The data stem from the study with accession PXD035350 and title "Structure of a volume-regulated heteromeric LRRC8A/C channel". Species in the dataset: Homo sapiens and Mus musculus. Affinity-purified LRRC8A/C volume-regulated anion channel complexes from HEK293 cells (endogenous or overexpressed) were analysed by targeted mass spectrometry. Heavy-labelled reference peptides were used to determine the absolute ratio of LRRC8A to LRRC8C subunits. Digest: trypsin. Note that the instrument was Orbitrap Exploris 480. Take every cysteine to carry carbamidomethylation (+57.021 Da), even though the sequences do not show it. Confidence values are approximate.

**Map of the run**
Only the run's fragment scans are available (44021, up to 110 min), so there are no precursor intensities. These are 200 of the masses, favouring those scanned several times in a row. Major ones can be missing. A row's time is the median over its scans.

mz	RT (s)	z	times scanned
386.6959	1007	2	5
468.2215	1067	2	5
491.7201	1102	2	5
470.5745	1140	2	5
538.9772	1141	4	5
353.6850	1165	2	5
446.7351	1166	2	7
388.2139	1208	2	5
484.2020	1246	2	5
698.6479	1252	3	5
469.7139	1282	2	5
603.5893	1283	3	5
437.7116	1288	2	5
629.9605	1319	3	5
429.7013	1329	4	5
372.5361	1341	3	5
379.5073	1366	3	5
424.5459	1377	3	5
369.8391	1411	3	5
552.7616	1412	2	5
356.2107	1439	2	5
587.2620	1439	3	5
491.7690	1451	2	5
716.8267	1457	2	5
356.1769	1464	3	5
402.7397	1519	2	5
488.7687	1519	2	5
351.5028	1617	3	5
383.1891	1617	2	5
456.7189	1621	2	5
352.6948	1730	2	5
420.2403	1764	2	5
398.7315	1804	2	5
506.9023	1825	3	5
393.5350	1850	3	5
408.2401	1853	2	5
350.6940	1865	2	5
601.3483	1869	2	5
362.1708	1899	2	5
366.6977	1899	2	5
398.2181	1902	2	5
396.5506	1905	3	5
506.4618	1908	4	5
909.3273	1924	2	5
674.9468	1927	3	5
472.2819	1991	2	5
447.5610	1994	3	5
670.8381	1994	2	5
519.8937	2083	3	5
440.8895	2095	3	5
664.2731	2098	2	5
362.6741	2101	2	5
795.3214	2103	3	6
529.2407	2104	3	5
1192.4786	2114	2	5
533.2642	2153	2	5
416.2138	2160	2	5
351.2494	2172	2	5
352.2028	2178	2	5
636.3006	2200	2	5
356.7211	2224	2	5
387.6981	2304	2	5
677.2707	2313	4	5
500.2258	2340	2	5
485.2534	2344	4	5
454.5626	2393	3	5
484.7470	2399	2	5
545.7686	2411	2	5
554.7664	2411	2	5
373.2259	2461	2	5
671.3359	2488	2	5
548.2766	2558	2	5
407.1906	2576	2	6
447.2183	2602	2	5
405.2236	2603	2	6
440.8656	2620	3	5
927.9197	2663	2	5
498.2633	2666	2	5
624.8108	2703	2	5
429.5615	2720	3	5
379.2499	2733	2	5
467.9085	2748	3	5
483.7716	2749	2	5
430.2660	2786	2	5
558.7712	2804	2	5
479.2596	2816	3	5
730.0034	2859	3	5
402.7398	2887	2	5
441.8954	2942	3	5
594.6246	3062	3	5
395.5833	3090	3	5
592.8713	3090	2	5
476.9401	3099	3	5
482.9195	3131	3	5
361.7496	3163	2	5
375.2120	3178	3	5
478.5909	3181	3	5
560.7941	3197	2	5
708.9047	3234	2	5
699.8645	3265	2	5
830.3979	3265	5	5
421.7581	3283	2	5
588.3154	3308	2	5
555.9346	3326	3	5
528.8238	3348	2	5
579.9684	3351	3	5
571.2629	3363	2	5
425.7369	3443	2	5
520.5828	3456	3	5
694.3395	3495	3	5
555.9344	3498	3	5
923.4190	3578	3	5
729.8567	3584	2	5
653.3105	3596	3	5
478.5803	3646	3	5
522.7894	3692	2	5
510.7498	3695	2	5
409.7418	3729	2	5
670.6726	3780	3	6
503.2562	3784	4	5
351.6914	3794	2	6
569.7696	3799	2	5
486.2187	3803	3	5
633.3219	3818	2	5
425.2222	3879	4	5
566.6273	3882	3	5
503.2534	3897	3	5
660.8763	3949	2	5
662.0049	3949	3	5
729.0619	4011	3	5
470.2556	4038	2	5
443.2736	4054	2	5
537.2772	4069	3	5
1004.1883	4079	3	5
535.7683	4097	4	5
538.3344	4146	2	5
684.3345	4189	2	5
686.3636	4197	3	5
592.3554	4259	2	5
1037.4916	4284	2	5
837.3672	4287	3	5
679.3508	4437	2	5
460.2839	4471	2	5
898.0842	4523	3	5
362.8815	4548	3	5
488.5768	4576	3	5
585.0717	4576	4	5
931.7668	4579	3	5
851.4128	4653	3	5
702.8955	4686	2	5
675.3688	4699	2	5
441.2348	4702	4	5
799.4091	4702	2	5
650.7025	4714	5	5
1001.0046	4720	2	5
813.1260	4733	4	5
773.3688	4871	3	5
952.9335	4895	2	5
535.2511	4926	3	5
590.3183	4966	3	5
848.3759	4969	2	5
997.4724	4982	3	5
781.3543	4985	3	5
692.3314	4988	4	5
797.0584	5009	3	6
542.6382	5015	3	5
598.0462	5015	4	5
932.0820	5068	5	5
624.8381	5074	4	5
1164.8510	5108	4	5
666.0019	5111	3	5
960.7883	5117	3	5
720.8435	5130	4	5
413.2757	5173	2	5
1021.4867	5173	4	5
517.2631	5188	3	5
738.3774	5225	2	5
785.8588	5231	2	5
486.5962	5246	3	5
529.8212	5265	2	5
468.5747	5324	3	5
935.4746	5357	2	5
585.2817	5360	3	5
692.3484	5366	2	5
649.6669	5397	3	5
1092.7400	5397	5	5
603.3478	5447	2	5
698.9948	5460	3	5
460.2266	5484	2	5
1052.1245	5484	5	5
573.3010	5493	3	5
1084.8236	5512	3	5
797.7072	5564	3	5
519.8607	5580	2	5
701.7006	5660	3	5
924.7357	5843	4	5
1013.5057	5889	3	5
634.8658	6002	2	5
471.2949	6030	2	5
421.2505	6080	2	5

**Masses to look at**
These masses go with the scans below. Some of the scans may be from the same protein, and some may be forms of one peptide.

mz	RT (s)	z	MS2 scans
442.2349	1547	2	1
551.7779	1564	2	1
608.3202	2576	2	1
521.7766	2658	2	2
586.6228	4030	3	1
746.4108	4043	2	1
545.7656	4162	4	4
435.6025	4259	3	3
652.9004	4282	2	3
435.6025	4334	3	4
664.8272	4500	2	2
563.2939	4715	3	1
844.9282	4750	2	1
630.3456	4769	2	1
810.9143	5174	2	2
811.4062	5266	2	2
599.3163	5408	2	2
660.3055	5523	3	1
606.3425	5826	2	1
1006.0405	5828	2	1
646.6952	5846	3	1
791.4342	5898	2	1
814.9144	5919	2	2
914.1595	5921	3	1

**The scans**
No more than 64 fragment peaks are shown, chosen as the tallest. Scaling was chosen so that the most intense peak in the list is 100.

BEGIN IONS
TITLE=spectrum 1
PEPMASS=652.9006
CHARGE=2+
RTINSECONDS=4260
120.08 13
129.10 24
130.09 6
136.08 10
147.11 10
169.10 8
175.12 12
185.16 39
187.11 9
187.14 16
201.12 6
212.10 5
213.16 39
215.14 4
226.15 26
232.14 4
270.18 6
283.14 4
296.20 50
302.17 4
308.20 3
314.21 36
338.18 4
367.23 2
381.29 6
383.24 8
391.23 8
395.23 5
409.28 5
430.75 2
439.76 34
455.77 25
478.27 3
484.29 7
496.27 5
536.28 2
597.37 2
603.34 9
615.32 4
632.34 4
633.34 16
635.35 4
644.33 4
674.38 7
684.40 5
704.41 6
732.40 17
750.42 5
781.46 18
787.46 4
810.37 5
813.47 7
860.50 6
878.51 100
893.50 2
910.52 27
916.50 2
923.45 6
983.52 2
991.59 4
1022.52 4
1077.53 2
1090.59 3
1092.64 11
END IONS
First choice: IVTIPPSITHVK [99%]
From: Volume-regulated anion channel subunit LRRC8D (LRRC8D, Q7L1W4)
Labelled peaks: 129.10 y1-H2O; 130.09 y1-NH3; 147.11 y1; 185.16 a2; 187.14 int. TI-CO; 201.12 int. VT; 213.16 b2; 215.14 int. TI; 296.20 b3-H2O; 302.17 int. SIT; 308.20 int. IPP; 314.21 b3; 338.18 int. THV; 383.24 y3; 391.23 y7++; 395.23 int. IPPS; 409.28 b4-H2O; 430.75 y8-H2O++; 439.76 y8++; 484.29 y4; 496.27 int. PPSIT; 536.28 int. PSITH; 597.37 y5; 633.34 int. PPSITH; 635.35 int. PSITHV; 684.40 y6; 781.46 y7; 860.50 y8-H2O; 878.51 y8; 991.59 y9; 1092.64 y10
Looks chimeric with: NPAVLSAASFDGR, 2+, precursor 652.83. Ions: 175.12 y1; 212.10 b2; 232.14 y2; 283.14 b3; 810.37 y8; 923.45 y9; 1022.52 y10

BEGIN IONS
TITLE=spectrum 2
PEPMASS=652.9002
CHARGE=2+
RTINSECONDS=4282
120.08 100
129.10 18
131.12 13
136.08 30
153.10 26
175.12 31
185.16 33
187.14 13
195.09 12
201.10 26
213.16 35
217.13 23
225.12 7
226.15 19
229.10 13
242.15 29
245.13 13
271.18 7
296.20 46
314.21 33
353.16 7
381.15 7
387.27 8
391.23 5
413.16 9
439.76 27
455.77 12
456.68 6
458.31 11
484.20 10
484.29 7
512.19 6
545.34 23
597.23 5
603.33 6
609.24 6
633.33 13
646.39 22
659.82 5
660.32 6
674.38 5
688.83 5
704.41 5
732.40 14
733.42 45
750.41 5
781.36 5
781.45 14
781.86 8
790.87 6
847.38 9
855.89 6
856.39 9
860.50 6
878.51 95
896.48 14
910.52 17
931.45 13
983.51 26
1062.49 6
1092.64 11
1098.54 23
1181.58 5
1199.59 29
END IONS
The same precursor as scan 1 and at about the same time. Shared peaks include scan 1's b2, b3, y4, y7, y7++, y8, y8++ and y10.
First choice: IVTIPPSITHVK [90%]
From: Volume-regulated anion channel subunit LRRC8D (LRRC8D, Q7L1W4)
Labelled peaks: 129.10 y1-H2O; 185.16 a2; 213.16 b2; 296.20 b3-H2O; 314.21 b3; 391.23 y7++; 439.76 y8++; 484.29 y4; 633.33 int. PPSITH; 781.45 y7; 860.50 y8-H2O; 878.51 y8; 1092.64 y10
Looks chimeric with: FPMADGHTDSYSTSAVLR, 3+, precursor 652.30. Ions: 175.12 y1; 245.13 b2; 387.27 y3; 458.31 y4; 545.34 y5; 646.39 y6; 733.42 y7; 896.48 y8; 983.51 y9; 1098.54 y10; 1199.59 y11

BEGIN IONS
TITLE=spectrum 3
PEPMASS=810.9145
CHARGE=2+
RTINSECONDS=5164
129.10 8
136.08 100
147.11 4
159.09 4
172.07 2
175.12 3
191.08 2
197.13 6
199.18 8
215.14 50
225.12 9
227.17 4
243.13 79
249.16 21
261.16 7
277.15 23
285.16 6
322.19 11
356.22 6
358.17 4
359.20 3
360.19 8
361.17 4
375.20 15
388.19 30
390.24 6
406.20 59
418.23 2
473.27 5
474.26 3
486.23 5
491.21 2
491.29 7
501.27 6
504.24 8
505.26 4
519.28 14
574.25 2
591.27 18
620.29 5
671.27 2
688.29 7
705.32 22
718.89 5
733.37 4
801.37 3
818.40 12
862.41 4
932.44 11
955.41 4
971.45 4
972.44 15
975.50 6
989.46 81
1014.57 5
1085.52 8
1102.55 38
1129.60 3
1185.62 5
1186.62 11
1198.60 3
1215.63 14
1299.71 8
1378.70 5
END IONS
First choice: ELYLIGNLNSENNK [99%]
From: Volume-regulated anion channel subunit LRRC8D (LRRC8D, Q7L1W4)
Labelled peaks: 129.10 y1-H2O; 136.08 Y immonium; 147.11 y1; 172.07 int. GN; 199.18 int. LI-CO; 215.14 a2; 225.12 b2-H2O; 227.17 int. LI; 243.13 b2; 249.16 int. LY-CO; 261.16 y2; 277.15 int. LY; 285.16 int. IGN; 358.17 y3-NH3; 375.20 y3; 388.19 b3-H2O; 390.24 int. LYL; 406.20 b3; 486.23 y4-H2O; 491.29 a4; 501.27 b4-H2O; 504.24 y4; 519.28 b4; 574.25 y5-NH3; 591.27 y5; 688.29 y6-NH3; 705.32 y6; 801.37 y7-NH3; 818.40 y7; 932.44 y8; 971.45 y9-H2O; 972.44 y9-NH3; 989.46 y9; 1085.52 y10-NH3; 1102.55 y10; 1198.60 y11-NH3; 1215.63 y11; 1378.70 y12

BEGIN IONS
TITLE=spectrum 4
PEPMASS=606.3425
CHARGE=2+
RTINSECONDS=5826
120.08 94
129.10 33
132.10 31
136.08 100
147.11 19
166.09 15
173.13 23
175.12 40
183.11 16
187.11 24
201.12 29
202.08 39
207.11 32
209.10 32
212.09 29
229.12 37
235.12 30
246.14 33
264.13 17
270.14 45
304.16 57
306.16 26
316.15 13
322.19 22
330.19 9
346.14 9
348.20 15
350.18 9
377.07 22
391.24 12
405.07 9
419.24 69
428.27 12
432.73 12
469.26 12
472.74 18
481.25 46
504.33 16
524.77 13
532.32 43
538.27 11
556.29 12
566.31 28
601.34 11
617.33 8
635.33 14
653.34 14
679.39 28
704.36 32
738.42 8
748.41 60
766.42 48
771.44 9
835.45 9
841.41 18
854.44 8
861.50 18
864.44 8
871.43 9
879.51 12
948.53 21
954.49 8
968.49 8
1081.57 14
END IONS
First choice: IPHAIFSLSNL [99%]
From: Volume-regulated anion channel subunit LRRC8D (LRRC8D, Q7L1W4)
Labelled peaks: 120.08 F immonium; 132.10 y1; 229.12 y2-NH3; 246.14 y2; 306.16 int. PHA; 316.15 y3-NH3; 322.19 int. HAI; 330.19 b3-H2O; 348.20 b3; 391.24 a4; 419.24 b4; 469.26 int. HAIF; 504.33 a5; 532.32 b5; 566.31 int. PHAIF; 653.34 int. PHAIFS; 679.39 b6; 748.41 b7-H2O; 766.42 b7; 861.50 b8-H2O; 879.51 b8; 948.53 b9-H2O; 1081.57 y10-NH3

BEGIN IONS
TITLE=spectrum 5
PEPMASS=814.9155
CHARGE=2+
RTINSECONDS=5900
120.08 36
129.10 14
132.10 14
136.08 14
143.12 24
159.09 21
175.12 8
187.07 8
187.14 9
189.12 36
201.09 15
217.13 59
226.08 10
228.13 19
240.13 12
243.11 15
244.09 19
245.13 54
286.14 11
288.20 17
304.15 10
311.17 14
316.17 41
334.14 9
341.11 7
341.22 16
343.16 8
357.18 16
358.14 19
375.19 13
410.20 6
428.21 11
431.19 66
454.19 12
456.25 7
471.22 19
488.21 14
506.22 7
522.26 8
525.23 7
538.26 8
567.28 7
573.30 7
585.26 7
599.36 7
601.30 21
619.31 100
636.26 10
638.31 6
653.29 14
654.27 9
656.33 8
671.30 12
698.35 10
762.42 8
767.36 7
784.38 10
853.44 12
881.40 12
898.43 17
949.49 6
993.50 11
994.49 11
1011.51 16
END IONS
First choice: EALNQDINIPFANGI [99%]
From: Volume-regulated anion channel subunit LRRC8D (LRRC8D, Q7L1W4)
Labelled peaks: 120.08 F immonium; 132.10 y1; 189.12 y2; 201.09 b2; 243.11 int. ANG; 286.14 y3-NH3; 316.17 int. PFA; 341.22 int. INI; 343.16 int. DIN; 357.18 y4-NH3; 358.14 int. NQD; 410.20 b4-H2O; 428.21 b4; 456.25 int. DINI; 471.22 int. LNQD; 538.26 b5-H2O; 601.30 y6-NH3; 653.29 b6-H2O; 654.27 b6-NH3; 671.30 b6; 767.36 b7-NH3; 784.38 b7; 881.40 b8-NH3; 898.43 b8; 993.50 b9-H2O; 994.49 b9-NH3; 1011.51 b9

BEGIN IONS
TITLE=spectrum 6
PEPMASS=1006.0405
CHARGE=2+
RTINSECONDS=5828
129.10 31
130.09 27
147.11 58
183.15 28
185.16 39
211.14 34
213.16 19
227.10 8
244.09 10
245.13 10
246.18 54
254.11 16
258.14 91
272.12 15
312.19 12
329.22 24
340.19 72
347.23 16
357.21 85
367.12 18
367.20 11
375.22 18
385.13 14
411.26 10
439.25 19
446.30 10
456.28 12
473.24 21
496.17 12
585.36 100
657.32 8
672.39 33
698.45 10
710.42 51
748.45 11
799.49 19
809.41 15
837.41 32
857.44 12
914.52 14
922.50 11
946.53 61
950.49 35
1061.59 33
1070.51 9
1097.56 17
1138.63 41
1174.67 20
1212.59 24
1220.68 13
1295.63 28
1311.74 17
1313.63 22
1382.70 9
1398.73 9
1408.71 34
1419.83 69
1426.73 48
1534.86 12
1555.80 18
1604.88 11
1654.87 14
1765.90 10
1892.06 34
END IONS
First choice: SGLVVEDHLFDTLPLEVK [99%]
From: Volume-regulated anion channel subunit LRRC8D (LRRC8D, Q7L1W4)
Labelled peaks: 129.10 y1-H2O; 130.09 y1-NH3; 147.11 y1; 183.15 int. LP-CO; 211.14 int. LP; 246.18 y2; 258.14 b3; 312.19 int. TLP; 329.22 a4; 340.19 int. PLE; 357.21 b4; 375.22 y3; 439.25 int. PLEV; 456.28 b5; 585.36 y5; 657.32 b12++; 698.45 y6; 799.49 y7; 809.41 a8; 837.41 b8; 914.52 y8; 922.50 a9; 950.49 b9; 1061.59 y9; 1097.56 b10; 1174.67 y10; 1212.59 b11; 1295.63 b12-H2O; 1311.74 y11; 1313.63 b12; 1398.73 a13; 1408.71 b13-H2O; 1426.73 b13; 1555.80 y13; 1654.87 y14; 1765.90 b16
Looks chimeric with: LVQNGTEPSSLPFLDPNARPLVPEVSIK, 3+, precursor 1006.55. Ions: 213.16 b2; 347.23 y3; 446.30 y4; 672.39 y6; 1419.83 y13; 1534.86 y14; 1892.06 y17

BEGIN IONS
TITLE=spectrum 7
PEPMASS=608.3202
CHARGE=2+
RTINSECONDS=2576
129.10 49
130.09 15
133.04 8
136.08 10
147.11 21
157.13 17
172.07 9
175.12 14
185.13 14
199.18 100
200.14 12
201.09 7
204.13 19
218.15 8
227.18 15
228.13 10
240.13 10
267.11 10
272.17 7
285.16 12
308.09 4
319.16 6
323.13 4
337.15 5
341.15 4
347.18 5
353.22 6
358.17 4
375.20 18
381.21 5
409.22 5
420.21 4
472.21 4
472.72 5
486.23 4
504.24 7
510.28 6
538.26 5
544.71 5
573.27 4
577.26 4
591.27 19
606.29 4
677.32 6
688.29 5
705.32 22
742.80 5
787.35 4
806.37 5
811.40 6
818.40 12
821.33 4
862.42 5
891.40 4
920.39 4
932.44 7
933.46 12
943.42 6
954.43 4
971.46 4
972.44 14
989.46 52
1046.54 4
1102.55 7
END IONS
Compared with scan 3, the neutral mass is about 405.19 Da lighter. The peaks in common include scan 3's y3, y4, y5, y6, y7, y8, y9 and y10.
First choice: LIGNLNSENNK [99%]
From: Volume-regulated anion channel subunit LRRC8D (LRRC8D, Q7L1W4)
Labelled peaks: 129.10 y1-H2O; 130.09 y1-NH3; 147.11 y1; 172.07 int. GN; 199.18 a2; 200.14 int. NL-CO; 227.18 b2; 228.13 int. NL; 285.16 int. IGN; 358.17 y3-NH3; 375.20 y3; 381.21 b4-NH3; 486.23 y4-H2O; 504.24 y4; 591.27 y5; 688.29 y6-NH3; 705.32 y6; 818.40 y7; 932.44 y8; 971.46 y9-H2O; 972.44 y9-NH3; 989.46 y9; 1102.55 y10

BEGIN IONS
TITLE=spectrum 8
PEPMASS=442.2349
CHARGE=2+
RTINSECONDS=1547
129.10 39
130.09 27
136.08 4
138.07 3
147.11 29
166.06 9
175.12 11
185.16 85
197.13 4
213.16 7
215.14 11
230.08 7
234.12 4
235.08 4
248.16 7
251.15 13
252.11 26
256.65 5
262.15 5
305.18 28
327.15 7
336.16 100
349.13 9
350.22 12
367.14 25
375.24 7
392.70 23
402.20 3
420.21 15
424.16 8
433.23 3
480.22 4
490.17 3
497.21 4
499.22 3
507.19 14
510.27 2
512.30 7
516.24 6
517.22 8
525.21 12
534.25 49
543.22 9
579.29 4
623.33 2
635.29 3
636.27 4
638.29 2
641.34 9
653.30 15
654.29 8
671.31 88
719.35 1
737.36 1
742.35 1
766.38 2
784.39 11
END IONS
First choice: VIHNDGTK [99%]
From: Volume-regulated anion channel subunit LRRC8D (LRRC8D, Q7L1W4)
Labelled peaks: 129.10 y1-H2O; 130.09 y1-NH3; 147.11 y1; 185.16 a2; 213.16 b2; 230.08 int. ND; 248.16 y2; 251.15 int. IH; 252.11 int. HN; 305.18 y3; 327.15 y6-H2O++; 336.16 y6++; 350.22 b3; 367.14 int. HND; 392.70 y7++; 402.20 y4-H2O; 420.21 y4; 424.16 int. HNDG; 433.23 prec-H2O++; 480.22 int. IHND; 516.24 y5-H2O; 517.22 y5-NH3; 534.25 y5; 579.29 b5; 653.30 y6-H2O; 654.29 y6-NH3; 671.31 y6; 719.35 b7-H2O; 737.36 b7; 766.38 y7-H2O; 784.39 y7

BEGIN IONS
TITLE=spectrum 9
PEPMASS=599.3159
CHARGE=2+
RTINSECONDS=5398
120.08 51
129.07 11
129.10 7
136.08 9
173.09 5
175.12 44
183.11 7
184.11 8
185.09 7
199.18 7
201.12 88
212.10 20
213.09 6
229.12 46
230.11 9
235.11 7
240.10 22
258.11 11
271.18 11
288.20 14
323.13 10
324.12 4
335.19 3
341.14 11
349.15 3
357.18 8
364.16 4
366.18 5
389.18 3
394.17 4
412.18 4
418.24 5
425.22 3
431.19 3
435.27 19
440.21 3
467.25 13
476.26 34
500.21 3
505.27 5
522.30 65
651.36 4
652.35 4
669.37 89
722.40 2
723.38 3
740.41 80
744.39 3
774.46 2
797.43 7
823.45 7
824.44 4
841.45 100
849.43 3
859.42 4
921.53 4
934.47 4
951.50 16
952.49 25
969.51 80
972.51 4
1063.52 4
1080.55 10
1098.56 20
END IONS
First choice: VEQTAFSFLR [99%]
From: Volume-regulated anion channel subunit LRRC8D (LRRC8D, Q7L1W4)
Labelled peaks: 120.08 F immonium; 173.09 int. TA; 175.12 y1; 201.12 a2; 212.10 int. QT-H2O; 229.12 b2; 230.11 int. QT; 235.11 int. FS; 240.10 int. EQ-H2O; 258.11 int. EQ; 271.18 y2-NH3; 288.20 y2; 335.19 y5++; 357.18 b3; 418.24 y3-NH3; 435.27 y3; 440.21 b4-H2O; 476.26 y8-H2O++; 505.27 y4-NH3; 522.30 y4; 651.36 y5-H2O; 652.35 y5-NH3; 669.37 y5; 722.40 y6-H2O; 723.38 y6-NH3; 740.41 y6; 823.45 y7-H2O; 841.45 y7; 951.50 y8-H2O; 952.49 y8-NH3; 969.51 y8; 1080.55 y9-H2O; 1098.56 y9

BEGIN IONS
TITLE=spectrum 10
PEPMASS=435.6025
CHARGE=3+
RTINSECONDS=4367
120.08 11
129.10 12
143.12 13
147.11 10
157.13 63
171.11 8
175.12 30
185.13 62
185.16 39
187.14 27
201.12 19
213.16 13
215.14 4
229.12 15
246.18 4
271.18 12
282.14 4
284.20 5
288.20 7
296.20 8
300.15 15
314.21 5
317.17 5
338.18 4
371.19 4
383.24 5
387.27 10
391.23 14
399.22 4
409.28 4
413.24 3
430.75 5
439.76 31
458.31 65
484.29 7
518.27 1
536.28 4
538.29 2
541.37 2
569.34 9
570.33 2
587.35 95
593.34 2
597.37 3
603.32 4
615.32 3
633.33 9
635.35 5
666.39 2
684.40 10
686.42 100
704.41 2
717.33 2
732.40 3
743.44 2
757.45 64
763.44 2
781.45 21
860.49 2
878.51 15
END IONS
The same neutral mass as scan 2, at another charge. Shared peaks include that scan's b2, b3, y4, y7, y7++, y8 and y8++.
First choice: IVTIPPSITHVK [99%]
From: Volume-regulated anion channel subunit LRRC8D (LRRC8D, Q7L1W4)
Labelled peaks: 129.10 y1-H2O; 147.11 y1; 185.16 a2; 213.16 b2; 246.18 y2; 282.14 int. PPS; 296.20 b3-H2O; 314.21 b3; 338.18 int. THV; 383.24 y3; 391.23 y7++; 399.22 int. PSIT; 409.28 b4-H2O; 430.75 y8-H2O++; 439.76 y8++; 484.29 y4; 536.28 int. PSITH; 587.35 y11-H2O++; 597.37 y5; 633.33 int. PPSITH; 635.35 int. PSITHV; 666.39 y6-H2O; 684.40 y6; 763.44 y7-H2O; 781.45 y7; 860.49 y8-H2O; 878.51 y8

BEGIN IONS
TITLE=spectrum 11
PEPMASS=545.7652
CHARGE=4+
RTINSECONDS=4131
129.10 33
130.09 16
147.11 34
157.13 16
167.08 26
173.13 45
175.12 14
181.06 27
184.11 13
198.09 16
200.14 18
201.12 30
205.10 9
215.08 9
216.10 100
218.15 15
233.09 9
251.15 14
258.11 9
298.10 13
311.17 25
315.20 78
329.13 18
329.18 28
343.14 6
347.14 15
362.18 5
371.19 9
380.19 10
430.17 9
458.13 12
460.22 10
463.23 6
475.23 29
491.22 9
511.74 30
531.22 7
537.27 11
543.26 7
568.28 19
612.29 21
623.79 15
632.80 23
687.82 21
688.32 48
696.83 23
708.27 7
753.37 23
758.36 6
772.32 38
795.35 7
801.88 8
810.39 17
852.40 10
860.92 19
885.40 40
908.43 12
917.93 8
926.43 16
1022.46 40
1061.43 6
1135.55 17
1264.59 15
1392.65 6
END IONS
First choice: ISQMTNLQELHLCHCPAK [99%]
From: Volume-regulated anion channel subunit LRRC8D (LRRC8D, Q7L1W4)
Labelled peaks: 129.10 y1-H2O; 130.09 y1-NH3; 147.11 y1; 173.13 a2; 198.09 int. SQ-H2O; 200.14 y2-H2O; 201.12 b2; 205.10 int. MT-CO; 215.08 int. MT-H2O; 216.10 int. SQ; 218.15 y2; 233.09 int. MT; 251.15 int. LH; 258.11 int. QE; 298.10 int. CH; 311.17 b3-H2O; 315.20 y3; 329.13 int. CPA; 329.18 b3; 347.14 int. SQM; 362.18 int. ELH-H2O; 371.19 int. LQE; 380.19 int. ELH; 458.13 int. CHC; 460.22 b4; 475.23 y4; 511.74 y8++; 543.26 b5-H2O; 568.28 y9++; 612.29 y5; 623.79 y10-H2O++; 632.80 y10++; 687.82 y11-H2O++; 688.32 y11-NH3++; 696.83 y11++; 753.37 y12++; 772.32 y6; 801.88 y13-NH3++; 810.39 y13++; 852.40 y14-NH3++; 860.92 y14++; 885.40 y7; 917.93 y15-NH3++; 926.43 y15++; 1022.46 y8; 1135.55 y9; 1264.59 y10; 1392.65 y11

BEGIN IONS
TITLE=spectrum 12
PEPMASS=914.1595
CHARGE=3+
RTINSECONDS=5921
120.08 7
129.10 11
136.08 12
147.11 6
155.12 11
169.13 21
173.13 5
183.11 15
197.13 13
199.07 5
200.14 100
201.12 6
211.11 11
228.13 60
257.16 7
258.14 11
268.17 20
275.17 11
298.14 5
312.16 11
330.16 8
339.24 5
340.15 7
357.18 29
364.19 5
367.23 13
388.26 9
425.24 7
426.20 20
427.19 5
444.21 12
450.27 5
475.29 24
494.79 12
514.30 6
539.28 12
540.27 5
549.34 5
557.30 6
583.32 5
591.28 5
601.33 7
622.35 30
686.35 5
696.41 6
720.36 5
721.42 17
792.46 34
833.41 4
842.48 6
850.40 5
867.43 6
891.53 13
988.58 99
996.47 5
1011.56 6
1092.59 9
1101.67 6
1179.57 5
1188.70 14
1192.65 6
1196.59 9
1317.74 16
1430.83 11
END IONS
First choice: NLESLYFSNNKLESLPVAVFSLQK [99%]
From: Volume-regulated anion channel subunit LRRC8D (LRRC8D, Q7L1W4)
Labelled peaks: 120.08 F immonium; 129.10 y1-H2O; 136.08 Y immonium; 147.11 y1; 169.13 int. PV-CO; 173.13 int. SL-CO; 183.11 int. SL-H2O; 197.13 int. PV; 200.14 a2; 201.12 int. SL; 211.11 b2-NH3; 228.13 b2; 257.16 y2-H2O; 258.14 y2-NH3; 268.17 int. PVA; 275.17 y2; 312.16 int. LES-H2O; 330.16 int. LES; 340.15 b3-NH3; 357.18 b3; 364.19 int. SLY; 367.23 int. PVAV; 388.26 y3; 426.20 b4-H2O; 427.19 b4-NH3; 444.21 b4; 475.29 y4; 494.79 y9++; 514.30 int. PVAVF; 539.28 b5-H2O; 557.30 b5; 601.33 int. PVAVFS; 622.35 y5; 721.42 y6; 792.46 y7; 850.40 b7-NH3; 867.43 b7; 891.53 y8; 988.58 y9; 1092.59 y19++; 1101.67 y10; 1188.70 y11; 1192.65 y21++; 1317.74 y12; 1430.83 y13

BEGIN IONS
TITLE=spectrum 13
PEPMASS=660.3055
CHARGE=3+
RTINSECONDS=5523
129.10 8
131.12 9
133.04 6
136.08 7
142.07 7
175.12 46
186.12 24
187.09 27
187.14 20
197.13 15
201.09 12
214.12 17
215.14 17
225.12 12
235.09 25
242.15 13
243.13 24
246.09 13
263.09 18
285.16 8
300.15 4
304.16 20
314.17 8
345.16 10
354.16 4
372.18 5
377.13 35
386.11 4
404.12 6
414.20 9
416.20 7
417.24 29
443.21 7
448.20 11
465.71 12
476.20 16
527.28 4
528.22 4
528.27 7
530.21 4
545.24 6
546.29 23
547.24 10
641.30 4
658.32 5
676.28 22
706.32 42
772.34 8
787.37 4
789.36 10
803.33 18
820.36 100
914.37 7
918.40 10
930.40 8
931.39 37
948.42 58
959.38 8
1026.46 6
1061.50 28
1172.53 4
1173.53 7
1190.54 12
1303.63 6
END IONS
First choice: MMNVAELELQNCELER [99%]
From: Volume-regulated anion channel subunit LRRC8D (LRRC8D, Q7L1W4)
Labelled peaks: 133.04 C(cam) immonium; 175.12 y1; 186.12 int. NV-CO; 201.09 int. AE; 214.12 int. NV; 215.14 int. EL-CO; 225.12 int. EL-H2O; 235.09 a2; 242.15 int. LQ; 243.13 int. EL; 246.09 int. MN; 263.09 b2; 285.16 int. NVA; 300.15 int. VAE; 304.16 y2; 314.17 int. AEL; 345.16 int. MNV; 354.16 int. ELE-H2O; 372.18 int. ELE; 377.13 b3; 386.11 int. NCE-H2O; 404.12 int. NCE; 414.20 int. NVAE; 416.20 int. MNVA; 417.24 y3; 443.21 int. AELE; 448.20 a4; 465.71 y7-H2O++; 476.20 b4; 528.27 y4-H2O; 530.21 b5-NH3; 546.29 y4; 547.24 b5; 676.28 b6; 706.32 y5; 772.34 b7-NH3; 789.36 b7; 803.33 y6-NH3; 820.36 y6; 918.40 b8; 930.40 y7-H2O; 931.39 y7-NH3; 948.42 y7; 1061.50 y8; 1172.53 y9-H2O; 1173.53 y9-NH3; 1190.54 y9; 1303.63 y10

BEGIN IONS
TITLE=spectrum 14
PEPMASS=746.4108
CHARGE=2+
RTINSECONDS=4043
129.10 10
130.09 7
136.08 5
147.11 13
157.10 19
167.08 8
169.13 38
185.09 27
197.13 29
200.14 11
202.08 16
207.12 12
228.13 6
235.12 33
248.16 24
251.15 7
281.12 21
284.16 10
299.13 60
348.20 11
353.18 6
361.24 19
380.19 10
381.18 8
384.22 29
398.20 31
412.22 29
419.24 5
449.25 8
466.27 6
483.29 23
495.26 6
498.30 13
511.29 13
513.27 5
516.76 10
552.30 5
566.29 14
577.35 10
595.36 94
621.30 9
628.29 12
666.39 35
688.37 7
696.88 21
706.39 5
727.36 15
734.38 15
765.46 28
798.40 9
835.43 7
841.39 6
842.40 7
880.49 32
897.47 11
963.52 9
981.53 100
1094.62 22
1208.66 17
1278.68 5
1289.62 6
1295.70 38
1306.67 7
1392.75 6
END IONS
First choice: VPSNITDVAPHLTK [99%]
From: Volume-regulated anion channel subunit LRRC8D (LRRC8D, Q7L1W4)
Labelled peaks: 129.10 y1-H2O; 130.09 y1-NH3; 147.11 y1; 157.10 int. PS-CO; 167.08 int. PS-H2O; 169.13 a2; 185.09 int. PS; 197.13 b2; 200.14 int. NI-CO; 202.08 int. SN; 207.12 int. PH-CO; 228.13 int. NI; 235.12 int. PH; 248.16 y2; 251.15 int. HL; 281.12 int. PSN-H2O; 284.16 b3; 299.13 int. PSN; 348.20 int. PHL; 361.24 y3; 380.19 b4-H2O; 381.18 b4-NH3; 398.20 b4; 412.22 int. PSNI; 419.24 int. APHL; 449.25 int. PHLT; 483.29 a5; 498.30 y4; 511.29 b5; 513.27 int. PSNIT; 566.29 b11++; 577.35 y5-H2O; 595.36 y5; 628.29 int. PSNITD; 666.39 y6; 688.37 y13-NH3++; 696.88 y13++; 727.36 b7; 765.46 y7; 880.49 y8; 897.47 b9; 963.52 y9-H2O; 981.53 y9; 1094.62 y10; 1208.66 y11; 1278.68 y12-NH3; 1295.70 y12; 1392.75 y13

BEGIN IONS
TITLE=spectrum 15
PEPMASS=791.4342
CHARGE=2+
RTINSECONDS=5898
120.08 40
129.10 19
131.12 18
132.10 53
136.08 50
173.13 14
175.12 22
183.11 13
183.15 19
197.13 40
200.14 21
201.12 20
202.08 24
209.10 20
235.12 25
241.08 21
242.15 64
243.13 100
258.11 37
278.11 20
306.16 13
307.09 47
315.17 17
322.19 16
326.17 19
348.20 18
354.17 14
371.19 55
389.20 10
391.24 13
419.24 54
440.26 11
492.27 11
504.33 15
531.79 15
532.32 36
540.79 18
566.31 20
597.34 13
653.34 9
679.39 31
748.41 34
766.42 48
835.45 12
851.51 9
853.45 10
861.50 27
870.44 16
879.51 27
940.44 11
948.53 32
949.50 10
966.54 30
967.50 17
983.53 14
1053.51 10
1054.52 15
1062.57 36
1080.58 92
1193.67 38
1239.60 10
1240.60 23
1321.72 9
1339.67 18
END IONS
Compared with scan 4, the neutral mass is about 370.18 Da heavier. Shared peaks include that scan's b3, b4, b5, b6, b7, b8 and y1.
First choice: IPHAIFSLSNLQEL [99%]
From: Volume-regulated anion channel subunit LRRC8D (LRRC8D, Q7L1W4)
Labelled peaks: 120.08 F immonium; 132.10 y1; 173.13 int. SL-CO; 183.11 int. SL-H2O; 183.15 a2; 201.12 int. SL; 202.08 int. SN; 209.10 int. HA; 235.12 int. PH; 242.15 int. LQ; 243.13 y2-H2O; 258.11 int. QE; 306.16 int. PHA; 315.17 int. LSN; 322.19 int. HAI; 348.20 b3; 371.19 y3-H2O; 389.20 y3; 391.24 a4; 419.24 b4; 440.26 b8++; 504.33 a5; 531.79 b10-H2O++; 532.32 b5; 540.79 b10++; 566.31 int. PHAIF; 597.34 b11++; 653.34 int. PHAIFS; 679.39 b6; 748.41 b7-H2O; 766.42 b7; 851.51 a8; 861.50 b8-H2O; 879.51 b8; 948.53 b9-H2O; 966.54 b9; 1062.57 b10-H2O; 1080.58 b10; 1193.67 b11; 1321.72 b12

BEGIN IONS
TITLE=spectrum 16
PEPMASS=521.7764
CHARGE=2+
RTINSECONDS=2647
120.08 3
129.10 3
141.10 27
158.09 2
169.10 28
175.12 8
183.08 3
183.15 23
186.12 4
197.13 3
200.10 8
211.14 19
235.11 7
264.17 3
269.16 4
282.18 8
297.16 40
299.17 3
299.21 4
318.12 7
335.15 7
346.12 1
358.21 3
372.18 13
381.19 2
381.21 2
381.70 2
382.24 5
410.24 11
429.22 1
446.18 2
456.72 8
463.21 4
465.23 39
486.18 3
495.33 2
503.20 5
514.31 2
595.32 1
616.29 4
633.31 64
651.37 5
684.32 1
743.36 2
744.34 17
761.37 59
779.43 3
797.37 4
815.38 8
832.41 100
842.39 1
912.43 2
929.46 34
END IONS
First choice: LPAQLGQCR [99%]
From: Volume-regulated anion channel subunit LRRC8D (LRRC8D, Q7L1W4)
Labelled peaks: 141.10 int. PA-CO; 158.09 y1-NH3; 169.10 int. PA; 175.12 y1; 183.15 a2; 200.10 int. AQ; 211.14 b2; 264.17 b3-H2O; 282.18 b3; 297.16 int. PAQ; 299.17 int. QLG; 318.12 y2-NH3; 335.15 y2; 346.12 int. GQC; 381.19 y6++; 382.24 a4; 410.24 b4; 446.18 y3-NH3; 456.72 y8-NH3++; 463.21 y3; 465.23 y8++; 503.20 y4-NH3; 595.32 int. PAQLGQ; 616.29 y5-NH3; 633.31 y5; 744.34 y6-NH3; 761.37 y6; 815.38 y7-NH3; 832.41 y7; 912.43 y8-NH3; 929.46 y8

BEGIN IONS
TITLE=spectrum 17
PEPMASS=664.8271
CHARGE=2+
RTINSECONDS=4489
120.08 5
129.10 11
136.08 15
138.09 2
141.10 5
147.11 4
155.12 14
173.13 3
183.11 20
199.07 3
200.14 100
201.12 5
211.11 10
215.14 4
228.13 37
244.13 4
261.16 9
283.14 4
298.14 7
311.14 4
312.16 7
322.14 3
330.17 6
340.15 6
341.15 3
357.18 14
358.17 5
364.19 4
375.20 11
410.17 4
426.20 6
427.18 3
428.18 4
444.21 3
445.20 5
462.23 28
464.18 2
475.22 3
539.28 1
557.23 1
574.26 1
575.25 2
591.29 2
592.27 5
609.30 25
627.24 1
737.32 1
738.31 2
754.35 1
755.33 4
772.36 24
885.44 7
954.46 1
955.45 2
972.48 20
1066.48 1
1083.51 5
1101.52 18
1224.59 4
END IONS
Against scan 12, this peptide measures about 1411.82 Da lighter. The peaks in common include scan 12's b2, b3, b4 and y1.
First choice: NLESLYFSNNK [99%]
From: Volume-regulated anion channel subunit LRRC8D (LRRC8D, Q7L1W4)
Labelled peaks: 120.08 F immonium; 129.10 y1-H2O; 136.08 Y immonium; 147.11 y1; 173.13 int. SL-CO; 183.11 int. SL-H2O; 200.14 a2; 201.12 int. SL; 211.11 b2-NH3; 228.13 b2; 244.13 y2-NH3; 261.16 y2; 283.14 int. YF-CO; 311.14 int. YF; 312.16 int. LES-H2O; 330.17 int. LES; 340.15 b3-NH3; 357.18 b3; 358.17 y3-NH3; 364.19 int. SLY; 375.20 y3; 426.20 b4-H2O; 427.18 b4-NH3; 444.21 b4; 445.20 y4-NH3; 462.23 y4; 539.28 b5-H2O; 591.29 y5-H2O; 592.27 y5-NH3; 609.30 y5; 754.35 y6-H2O; 755.33 y6-NH3; 772.36 y6; 885.44 y7; 954.46 b8; 955.45 y8-NH3; 972.48 y8; 1083.51 y9-H2O; 1101.52 y9

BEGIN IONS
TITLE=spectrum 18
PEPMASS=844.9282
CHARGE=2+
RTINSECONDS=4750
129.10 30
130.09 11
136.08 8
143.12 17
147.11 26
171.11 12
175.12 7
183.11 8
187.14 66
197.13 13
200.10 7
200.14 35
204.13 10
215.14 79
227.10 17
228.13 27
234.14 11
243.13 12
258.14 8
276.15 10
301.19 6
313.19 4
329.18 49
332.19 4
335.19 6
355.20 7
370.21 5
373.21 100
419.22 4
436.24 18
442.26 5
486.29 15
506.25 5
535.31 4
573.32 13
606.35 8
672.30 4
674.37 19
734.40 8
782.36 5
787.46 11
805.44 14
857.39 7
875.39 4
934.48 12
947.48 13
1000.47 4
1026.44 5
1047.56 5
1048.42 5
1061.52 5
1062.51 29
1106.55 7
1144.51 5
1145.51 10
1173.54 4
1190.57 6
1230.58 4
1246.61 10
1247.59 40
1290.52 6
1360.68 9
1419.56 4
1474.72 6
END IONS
First choice: TLNLGQN[Deamidated]CITSLPEK [98%]
From: Volume-regulated anion channel subunit LRRC8D (LRRC8D, Q7L1W4)
Labelled peaks: 129.10 y1-H2O; 130.09 y1-NH3; 143.12 int. LG-CO; 147.11 y1; 171.11 int. LG; 187.14 a2; 197.13 b2-H2O; 200.14 int. LN-CO; 215.14 b2; 227.10 int. PE; 228.13 int. LN; 258.14 y2-H2O; 276.15 y2; 301.19 a3; 329.18 b3; 355.20 y3-H2O; 373.21 y3; 442.26 b4; 486.29 y4; 573.32 y5; 674.37 y6; 787.46 y7; 947.48 y8; 1062.51 y9; 1173.54 y10-NH3; 1190.57 y10; 1247.59 y11; 1360.68 y12; 1474.72 y13

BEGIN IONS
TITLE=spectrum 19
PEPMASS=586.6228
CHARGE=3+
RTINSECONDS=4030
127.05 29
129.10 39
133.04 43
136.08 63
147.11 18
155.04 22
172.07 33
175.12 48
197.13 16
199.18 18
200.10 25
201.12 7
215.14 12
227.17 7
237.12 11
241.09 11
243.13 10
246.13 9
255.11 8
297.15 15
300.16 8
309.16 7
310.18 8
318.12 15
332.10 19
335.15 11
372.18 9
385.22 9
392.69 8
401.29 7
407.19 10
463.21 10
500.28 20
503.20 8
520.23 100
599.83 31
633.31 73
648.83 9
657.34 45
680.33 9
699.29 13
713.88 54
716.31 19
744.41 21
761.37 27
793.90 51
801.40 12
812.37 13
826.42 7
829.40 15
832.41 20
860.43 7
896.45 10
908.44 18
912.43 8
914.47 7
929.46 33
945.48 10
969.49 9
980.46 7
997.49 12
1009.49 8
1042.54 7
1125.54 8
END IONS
Against scan 16, this peptide measures about 715.31 Da heavier. Shared peaks include scan 16's y1, y2, y3, y5, y6, y7 and y8. Moved by the same mass: that scan's b3 to 997.49 (b9 here), b4 to 1125.54 (b10 here).
First choice: GNCLDRLPAQLGQCR [99%]
From: Volume-regulated anion channel subunit LRRC8D (LRRC8D, Q7L1W4)
Labelled peaks: 133.04 C(cam) immonium; 155.04 b2-NH3; 172.07 b2; 175.12 y1; 200.10 int. AQ; 297.15 int. PAQ; 318.12 y2-NH3; 332.10 b3; 335.15 y2; 385.22 int. LDR; 463.21 y3; 503.20 y4-NH3; 520.23 y4; 599.83 y10++; 633.31 y5; 648.83 y11-NH3++; 657.34 y11++; 699.29 b6-NH3; 713.88 y12++; 716.31 b6; 761.37 y6; 793.90 y13++; 801.40 a7; 812.37 b7-NH3; 829.40 b7; 832.41 y7; 908.44 b8-H2O; 912.43 y8-NH3; 929.46 y8; 969.49 a9; 980.46 b9-NH3; 997.49 b9; 1042.54 y9; 1125.54 b10

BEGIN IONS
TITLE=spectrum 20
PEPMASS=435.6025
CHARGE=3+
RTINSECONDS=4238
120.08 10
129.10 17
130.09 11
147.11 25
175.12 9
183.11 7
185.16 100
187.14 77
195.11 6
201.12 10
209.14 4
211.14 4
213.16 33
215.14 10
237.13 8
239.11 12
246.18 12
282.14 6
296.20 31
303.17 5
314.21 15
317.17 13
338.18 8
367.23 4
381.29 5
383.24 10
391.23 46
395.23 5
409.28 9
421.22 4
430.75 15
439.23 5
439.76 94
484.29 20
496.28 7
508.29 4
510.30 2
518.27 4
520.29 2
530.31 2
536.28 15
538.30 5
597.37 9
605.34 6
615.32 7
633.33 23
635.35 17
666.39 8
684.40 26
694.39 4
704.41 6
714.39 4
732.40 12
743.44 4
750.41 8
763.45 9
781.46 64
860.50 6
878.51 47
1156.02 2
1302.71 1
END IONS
The same precursor as scan 10, but 2 min earlier. Shared peaks include that scan's y3, y4, y5, y6, y7, y7++, y8 and y8++.
First choice: IVTIPPSITHVK [99%]
From: Volume-regulated anion channel subunit LRRC8D (LRRC8D, Q7L1W4)
Labelled peaks: 129.10 y1-H2O; 130.09 y1-NH3; 147.11 y1; 183.11 int. VT-H2O; 185.16 a2; 187.14 int. TI-CO; 195.11 int. PP; 201.12 int. VT; 209.14 int. HV-CO; 211.14 int. IP; 213.16 b2; 215.14 int. TI; 237.13 int. HV; 239.11 int. TH; 246.18 y2; 282.14 int. PPS; 296.20 b3-H2O; 314.21 b3; 338.18 int. THV; 383.24 y3; 391.23 y7++; 395.23 int. IPPS; 409.28 b4-H2O; 430.75 y8-H2O++; 439.23 int. SITH; 439.76 y8++; 484.29 y4; 496.28 int. PPSIT; 536.28 int. PSITH; 597.37 y5; 633.33 int. PPSITH; 635.35 int. PSITHV; 666.39 y6-H2O; 684.40 y6; 763.45 y7-H2O; 781.46 y7; 860.50 y8-H2O; 878.51 y8

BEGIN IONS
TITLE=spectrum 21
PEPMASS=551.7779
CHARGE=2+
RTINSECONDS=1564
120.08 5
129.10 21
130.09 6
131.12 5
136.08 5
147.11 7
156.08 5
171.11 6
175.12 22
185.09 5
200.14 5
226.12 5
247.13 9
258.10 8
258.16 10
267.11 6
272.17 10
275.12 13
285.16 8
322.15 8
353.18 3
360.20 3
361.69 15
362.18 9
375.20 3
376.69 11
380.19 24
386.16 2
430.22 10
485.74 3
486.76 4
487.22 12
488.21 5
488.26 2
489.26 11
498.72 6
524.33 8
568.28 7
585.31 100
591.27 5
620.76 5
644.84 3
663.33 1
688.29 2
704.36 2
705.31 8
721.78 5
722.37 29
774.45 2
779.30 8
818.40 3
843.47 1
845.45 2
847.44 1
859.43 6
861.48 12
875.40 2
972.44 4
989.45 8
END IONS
Relative to scan 7, this peptide measures about 113.08 Da lighter. Recurring here: scan 7's y1, y3, y5, y6, y7 and y9.
First choice: IGNLNSENNK [90%]
From: Volume-regulated anion channel subunit LRRC8D (LRRC8D, Q7L1W4)
Labelled peaks: 129.10 y1-H2O; 130.09 y1-NH3; 147.11 y1; 171.11 b2; 285.16 b3; 375.20 y3; 591.27 y5; 688.29 y6-NH3; 705.31 y6; 818.40 y7; 972.44 y9-NH3; 989.45 y9

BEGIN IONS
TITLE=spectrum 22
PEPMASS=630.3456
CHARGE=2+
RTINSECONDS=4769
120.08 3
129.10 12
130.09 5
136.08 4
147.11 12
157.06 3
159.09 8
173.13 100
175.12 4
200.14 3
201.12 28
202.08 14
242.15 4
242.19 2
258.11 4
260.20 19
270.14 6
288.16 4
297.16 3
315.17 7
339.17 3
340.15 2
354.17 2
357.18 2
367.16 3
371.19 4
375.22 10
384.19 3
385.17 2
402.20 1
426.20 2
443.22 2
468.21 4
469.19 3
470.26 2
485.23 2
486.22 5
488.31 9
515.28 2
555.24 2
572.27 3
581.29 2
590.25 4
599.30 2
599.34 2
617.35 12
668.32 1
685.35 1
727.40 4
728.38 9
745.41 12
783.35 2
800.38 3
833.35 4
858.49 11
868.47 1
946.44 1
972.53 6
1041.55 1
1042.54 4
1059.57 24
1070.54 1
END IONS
First choice: SLSNLQELDLK [99%]
From: Volume-regulated anion channel subunit LRRC8D (LRRC8D, Q7L1W4)
Labelled peaks: 129.10 y1-H2O; 130.09 y1-NH3; 147.11 y1; 173.13 a2; 201.12 b2; 202.08 int. SN; 242.15 int. LQ; 242.19 y2-H2O; 258.11 int. QE; 260.20 y2; 270.14 b3-H2O; 288.16 b3; 297.16 int. LSN-H2O; 315.17 int. LSN; 371.19 int. LQE; 375.22 y3; 384.19 b4-H2O; 385.17 b4-NH3; 402.20 b4; 443.22 int. SNLQ; 485.23 int. NLQE; 486.22 int. QELD; 488.31 y4; 515.28 b5; 599.34 y5-H2O; 617.35 y5; 727.40 y6-H2O; 728.38 y6-NH3; 745.41 y6; 858.49 y7; 972.53 y8; 1041.55 y9-H2O; 1042.54 y9-NH3; 1059.57 y9

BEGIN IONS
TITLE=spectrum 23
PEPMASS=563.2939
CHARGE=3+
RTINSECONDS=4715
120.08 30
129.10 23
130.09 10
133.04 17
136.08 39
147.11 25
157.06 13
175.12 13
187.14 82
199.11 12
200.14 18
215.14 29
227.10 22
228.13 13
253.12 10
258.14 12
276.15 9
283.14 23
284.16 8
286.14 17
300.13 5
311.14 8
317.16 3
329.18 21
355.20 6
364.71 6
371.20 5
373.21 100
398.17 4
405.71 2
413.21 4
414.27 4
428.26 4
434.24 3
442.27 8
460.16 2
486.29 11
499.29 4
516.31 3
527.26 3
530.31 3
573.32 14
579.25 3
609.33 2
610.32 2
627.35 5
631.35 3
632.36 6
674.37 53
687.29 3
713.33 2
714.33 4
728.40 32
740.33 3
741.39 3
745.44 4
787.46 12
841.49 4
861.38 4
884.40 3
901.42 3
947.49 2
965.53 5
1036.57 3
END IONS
Compared with scan 18, this peptide measures about 0.98 Da lighter. Shared peaks include scan 18's y1, y2, y3, y4, y5, y6, y7 and y8.
First choice: TLNLGQNCITSLPEK [99%]
From: Volume-regulated anion channel subunit LRRC8D (LRRC8D, Q7L1W4)
Labelled peaks: 129.10 y1-H2O; 130.09 y1-NH3; 133.04 C(cam) immonium; 147.11 y1; 187.14 a2; 199.11 int. PE-CO; 200.14 int. LN-CO; 215.14 b2; 227.10 int. PE; 228.13 int. LN; 258.14 y2-H2O; 276.15 y2; 300.13 int. GQN; 329.18 b3; 355.20 y3-H2O; 373.21 y3; 413.21 int. NLGQ; 414.27 a4; 442.27 b4; 460.16 int. GQNC; 486.29 y4; 499.29 b5; 573.32 y5; 609.33 b6-H2O; 610.32 b6-NH3; 627.35 b6; 674.37 y6; 741.39 b7; 787.46 y7; 884.40 b8-NH3; 901.42 b8; 947.49 y8
Looks chimeric with: DGLLPTGLGQR, 2+, precursor 563.81. Ions: 175.12 y1; 286.14 b3; 530.31 y5; 631.35 y6; 728.40 y7; 841.49 y8

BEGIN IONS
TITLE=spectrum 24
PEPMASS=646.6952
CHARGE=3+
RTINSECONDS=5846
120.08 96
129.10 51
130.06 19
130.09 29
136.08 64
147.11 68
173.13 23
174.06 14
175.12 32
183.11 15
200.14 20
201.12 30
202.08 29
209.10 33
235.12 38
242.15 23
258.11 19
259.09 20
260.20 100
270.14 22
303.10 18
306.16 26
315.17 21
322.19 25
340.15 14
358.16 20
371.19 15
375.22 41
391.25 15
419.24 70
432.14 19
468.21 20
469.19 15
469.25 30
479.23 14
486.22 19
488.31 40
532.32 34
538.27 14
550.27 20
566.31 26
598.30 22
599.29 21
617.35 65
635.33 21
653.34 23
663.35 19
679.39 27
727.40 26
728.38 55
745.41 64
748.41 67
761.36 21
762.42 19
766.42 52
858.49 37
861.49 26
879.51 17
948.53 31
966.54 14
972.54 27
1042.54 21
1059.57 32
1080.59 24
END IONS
Compared with scan 15, this peptide measures about 356.21 Da heavier. Shared peaks include scan 15's b4, b5, b6, b7, b8, b9 and b10. Shifted by that mass: scan 15's y1 to 488.31 (y4 here), y3 to 745.41 (y6 here).
First choice: IPHAIFSLSNLQELDLK [99%]
From: Volume-regulated anion channel subunit LRRC8D (LRRC8D, Q7L1W4)
Labelled peaks: 120.08 F immonium; 129.10 y1-H2O; 130.09 y1-NH3; 147.11 y1; 173.13 int. SL-CO; 183.11 int. SL-H2O; 201.12 int. SL; 202.08 int. SN; 209.10 int. HA; 235.12 int. PH; 242.15 int. LQ; 258.11 int. QE; 260.20 y2; 306.16 int. PHA; 315.17 int. LSN; 322.19 int. HAI; 340.15 int. ELD-H2O; 358.16 int. ELD; 371.19 int. LQE; 375.22 y3; 391.25 a4; 419.24 b4; 469.25 int. HAIF; 486.22 int. QELD; 488.31 y4; 532.32 b5; 566.31 int. PHAIF; 617.35 y5; 653.34 int. PHAIFS; 679.39 b6; 727.40 y6-H2O; 728.38 y6-NH3; 745.41 y6; 748.41 b7-H2O; 766.42 b7; 858.49 y7; 861.49 b8-H2O; 879.51 b8; 948.53 b9-H2O; 966.54 b9; 972.54 y8; 1042.54 y9-NH3; 1059.57 y9; 1080.59 b10

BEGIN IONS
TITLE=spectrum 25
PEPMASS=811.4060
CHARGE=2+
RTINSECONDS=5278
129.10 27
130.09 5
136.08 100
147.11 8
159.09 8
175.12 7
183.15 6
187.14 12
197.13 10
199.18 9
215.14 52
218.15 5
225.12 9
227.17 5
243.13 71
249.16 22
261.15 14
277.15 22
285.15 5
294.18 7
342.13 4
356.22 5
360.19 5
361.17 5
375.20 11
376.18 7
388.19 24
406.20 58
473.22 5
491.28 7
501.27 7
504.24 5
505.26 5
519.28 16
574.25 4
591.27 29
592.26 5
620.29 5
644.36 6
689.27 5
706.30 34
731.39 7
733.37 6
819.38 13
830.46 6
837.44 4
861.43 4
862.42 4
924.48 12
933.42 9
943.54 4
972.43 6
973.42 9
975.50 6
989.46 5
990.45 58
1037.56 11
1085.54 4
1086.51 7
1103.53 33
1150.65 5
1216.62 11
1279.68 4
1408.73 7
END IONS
Against scan 3, this peptide measures about 0.98 Da heavier. Shared peaks include scan 3's b2, b3, b4, y1, y2, y3, y4 and y5. Shifted by that mass: that scan's y6 to 706.30, y7 to 819.38, y8 to 933.42, y9 to 990.45, y10 to 1103.53.
First choice: ELYLIGNLN[Deamidated]SENNK [95%]
From: Volume-regulated anion channel subunit LRRC8D (LRRC8D, Q7L1W4)
Labelled peaks: 129.10 y1-H2O; 130.09 y1-NH3; 136.08 Y immonium; 147.11 y1; 199.18 int. LI-CO; 215.14 a2; 225.12 b2-H2O; 227.17 int. LI; 243.13 b2; 249.16 int. LY-CO; 261.15 y2; 277.15 int. LY; 285.15 int. IGN; 375.20 y3; 388.19 b3-H2O; 406.20 b3; 491.28 a4; 501.27 b4-H2O; 504.24 y4; 519.28 b4; 574.25 y5-NH3; 591.27 y5; 689.27 y6-NH3; 706.30 y6; 819.38 y7; 933.42 y8; 972.43 y9-H2O; 973.42 y9-NH3; 990.45 y9; 1086.51 y10-NH3; 1103.53 y10; 1216.62 y11

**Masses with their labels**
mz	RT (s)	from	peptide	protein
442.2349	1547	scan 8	VIHNDGTK	LRRC8D
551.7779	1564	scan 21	IGNLNSENNK	LRRC8D
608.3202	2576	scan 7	LIGNLNSENNK	LRRC8D
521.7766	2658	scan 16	LPAQLGQCR	LRRC8D
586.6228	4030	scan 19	GNCLDRLPAQLGQCR	LRRC8D
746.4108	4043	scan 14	VPSNITDVAPHLTK	LRRC8D
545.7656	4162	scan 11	ISQMTNLQELHLCHCPAK	LRRC8D
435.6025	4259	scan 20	IVTIPPSITHVK	LRRC8D
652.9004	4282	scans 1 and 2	IVTIPPSITHVK	LRRC8D
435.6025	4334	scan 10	IVTIPPSITHVK	LRRC8D
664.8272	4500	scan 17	NLESLYFSNNK	LRRC8D
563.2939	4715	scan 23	TLNLGQNCITSLPEK	LRRC8D
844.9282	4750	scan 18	TLNLGQN[Deamidated]CITSLPEK	LRRC8D
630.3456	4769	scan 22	SLSNLQELDLK	LRRC8D
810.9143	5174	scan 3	ELYLIGNLNSENNK	LRRC8D
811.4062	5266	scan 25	ELYLIGNLN[Deamidated]SENNK	LRRC8D
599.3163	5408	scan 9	VEQTAFSFLR	LRRC8D
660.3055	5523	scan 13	MMNVAELELQNCELER	LRRC8D
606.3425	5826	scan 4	IPHAIFSLSNL	LRRC8D
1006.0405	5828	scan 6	SGLVVEDHLFDTLPLEVK	LRRC8D
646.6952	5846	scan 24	IPHAIFSLSNLQELDLK	LRRC8D
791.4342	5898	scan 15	IPHAIFSLSNLQEL	LRRC8D
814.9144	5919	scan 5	EALNQDINIPFANGI	LRRC8D
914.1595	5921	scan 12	NLESLYFSNNKLESLPVAVFSLQK	LRRC8D

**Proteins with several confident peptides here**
- Scans 1, 2, 3, 4, 5, 6, 7, 8, 9, 10, 11, 12, 13, 14, 15, 16, 17, 18, 19, 20, 21, 22, 23, 24 and 25: 20 peptides of Volume-regulated anion channel subunit LRRC8D (LRRC8D, Q7L1W4). These scans cover residues 509-536, 564-577, 602-615, 617-624, 634-666, 695-730, 779-793, 807-821 and 826-858 of its 858 residues.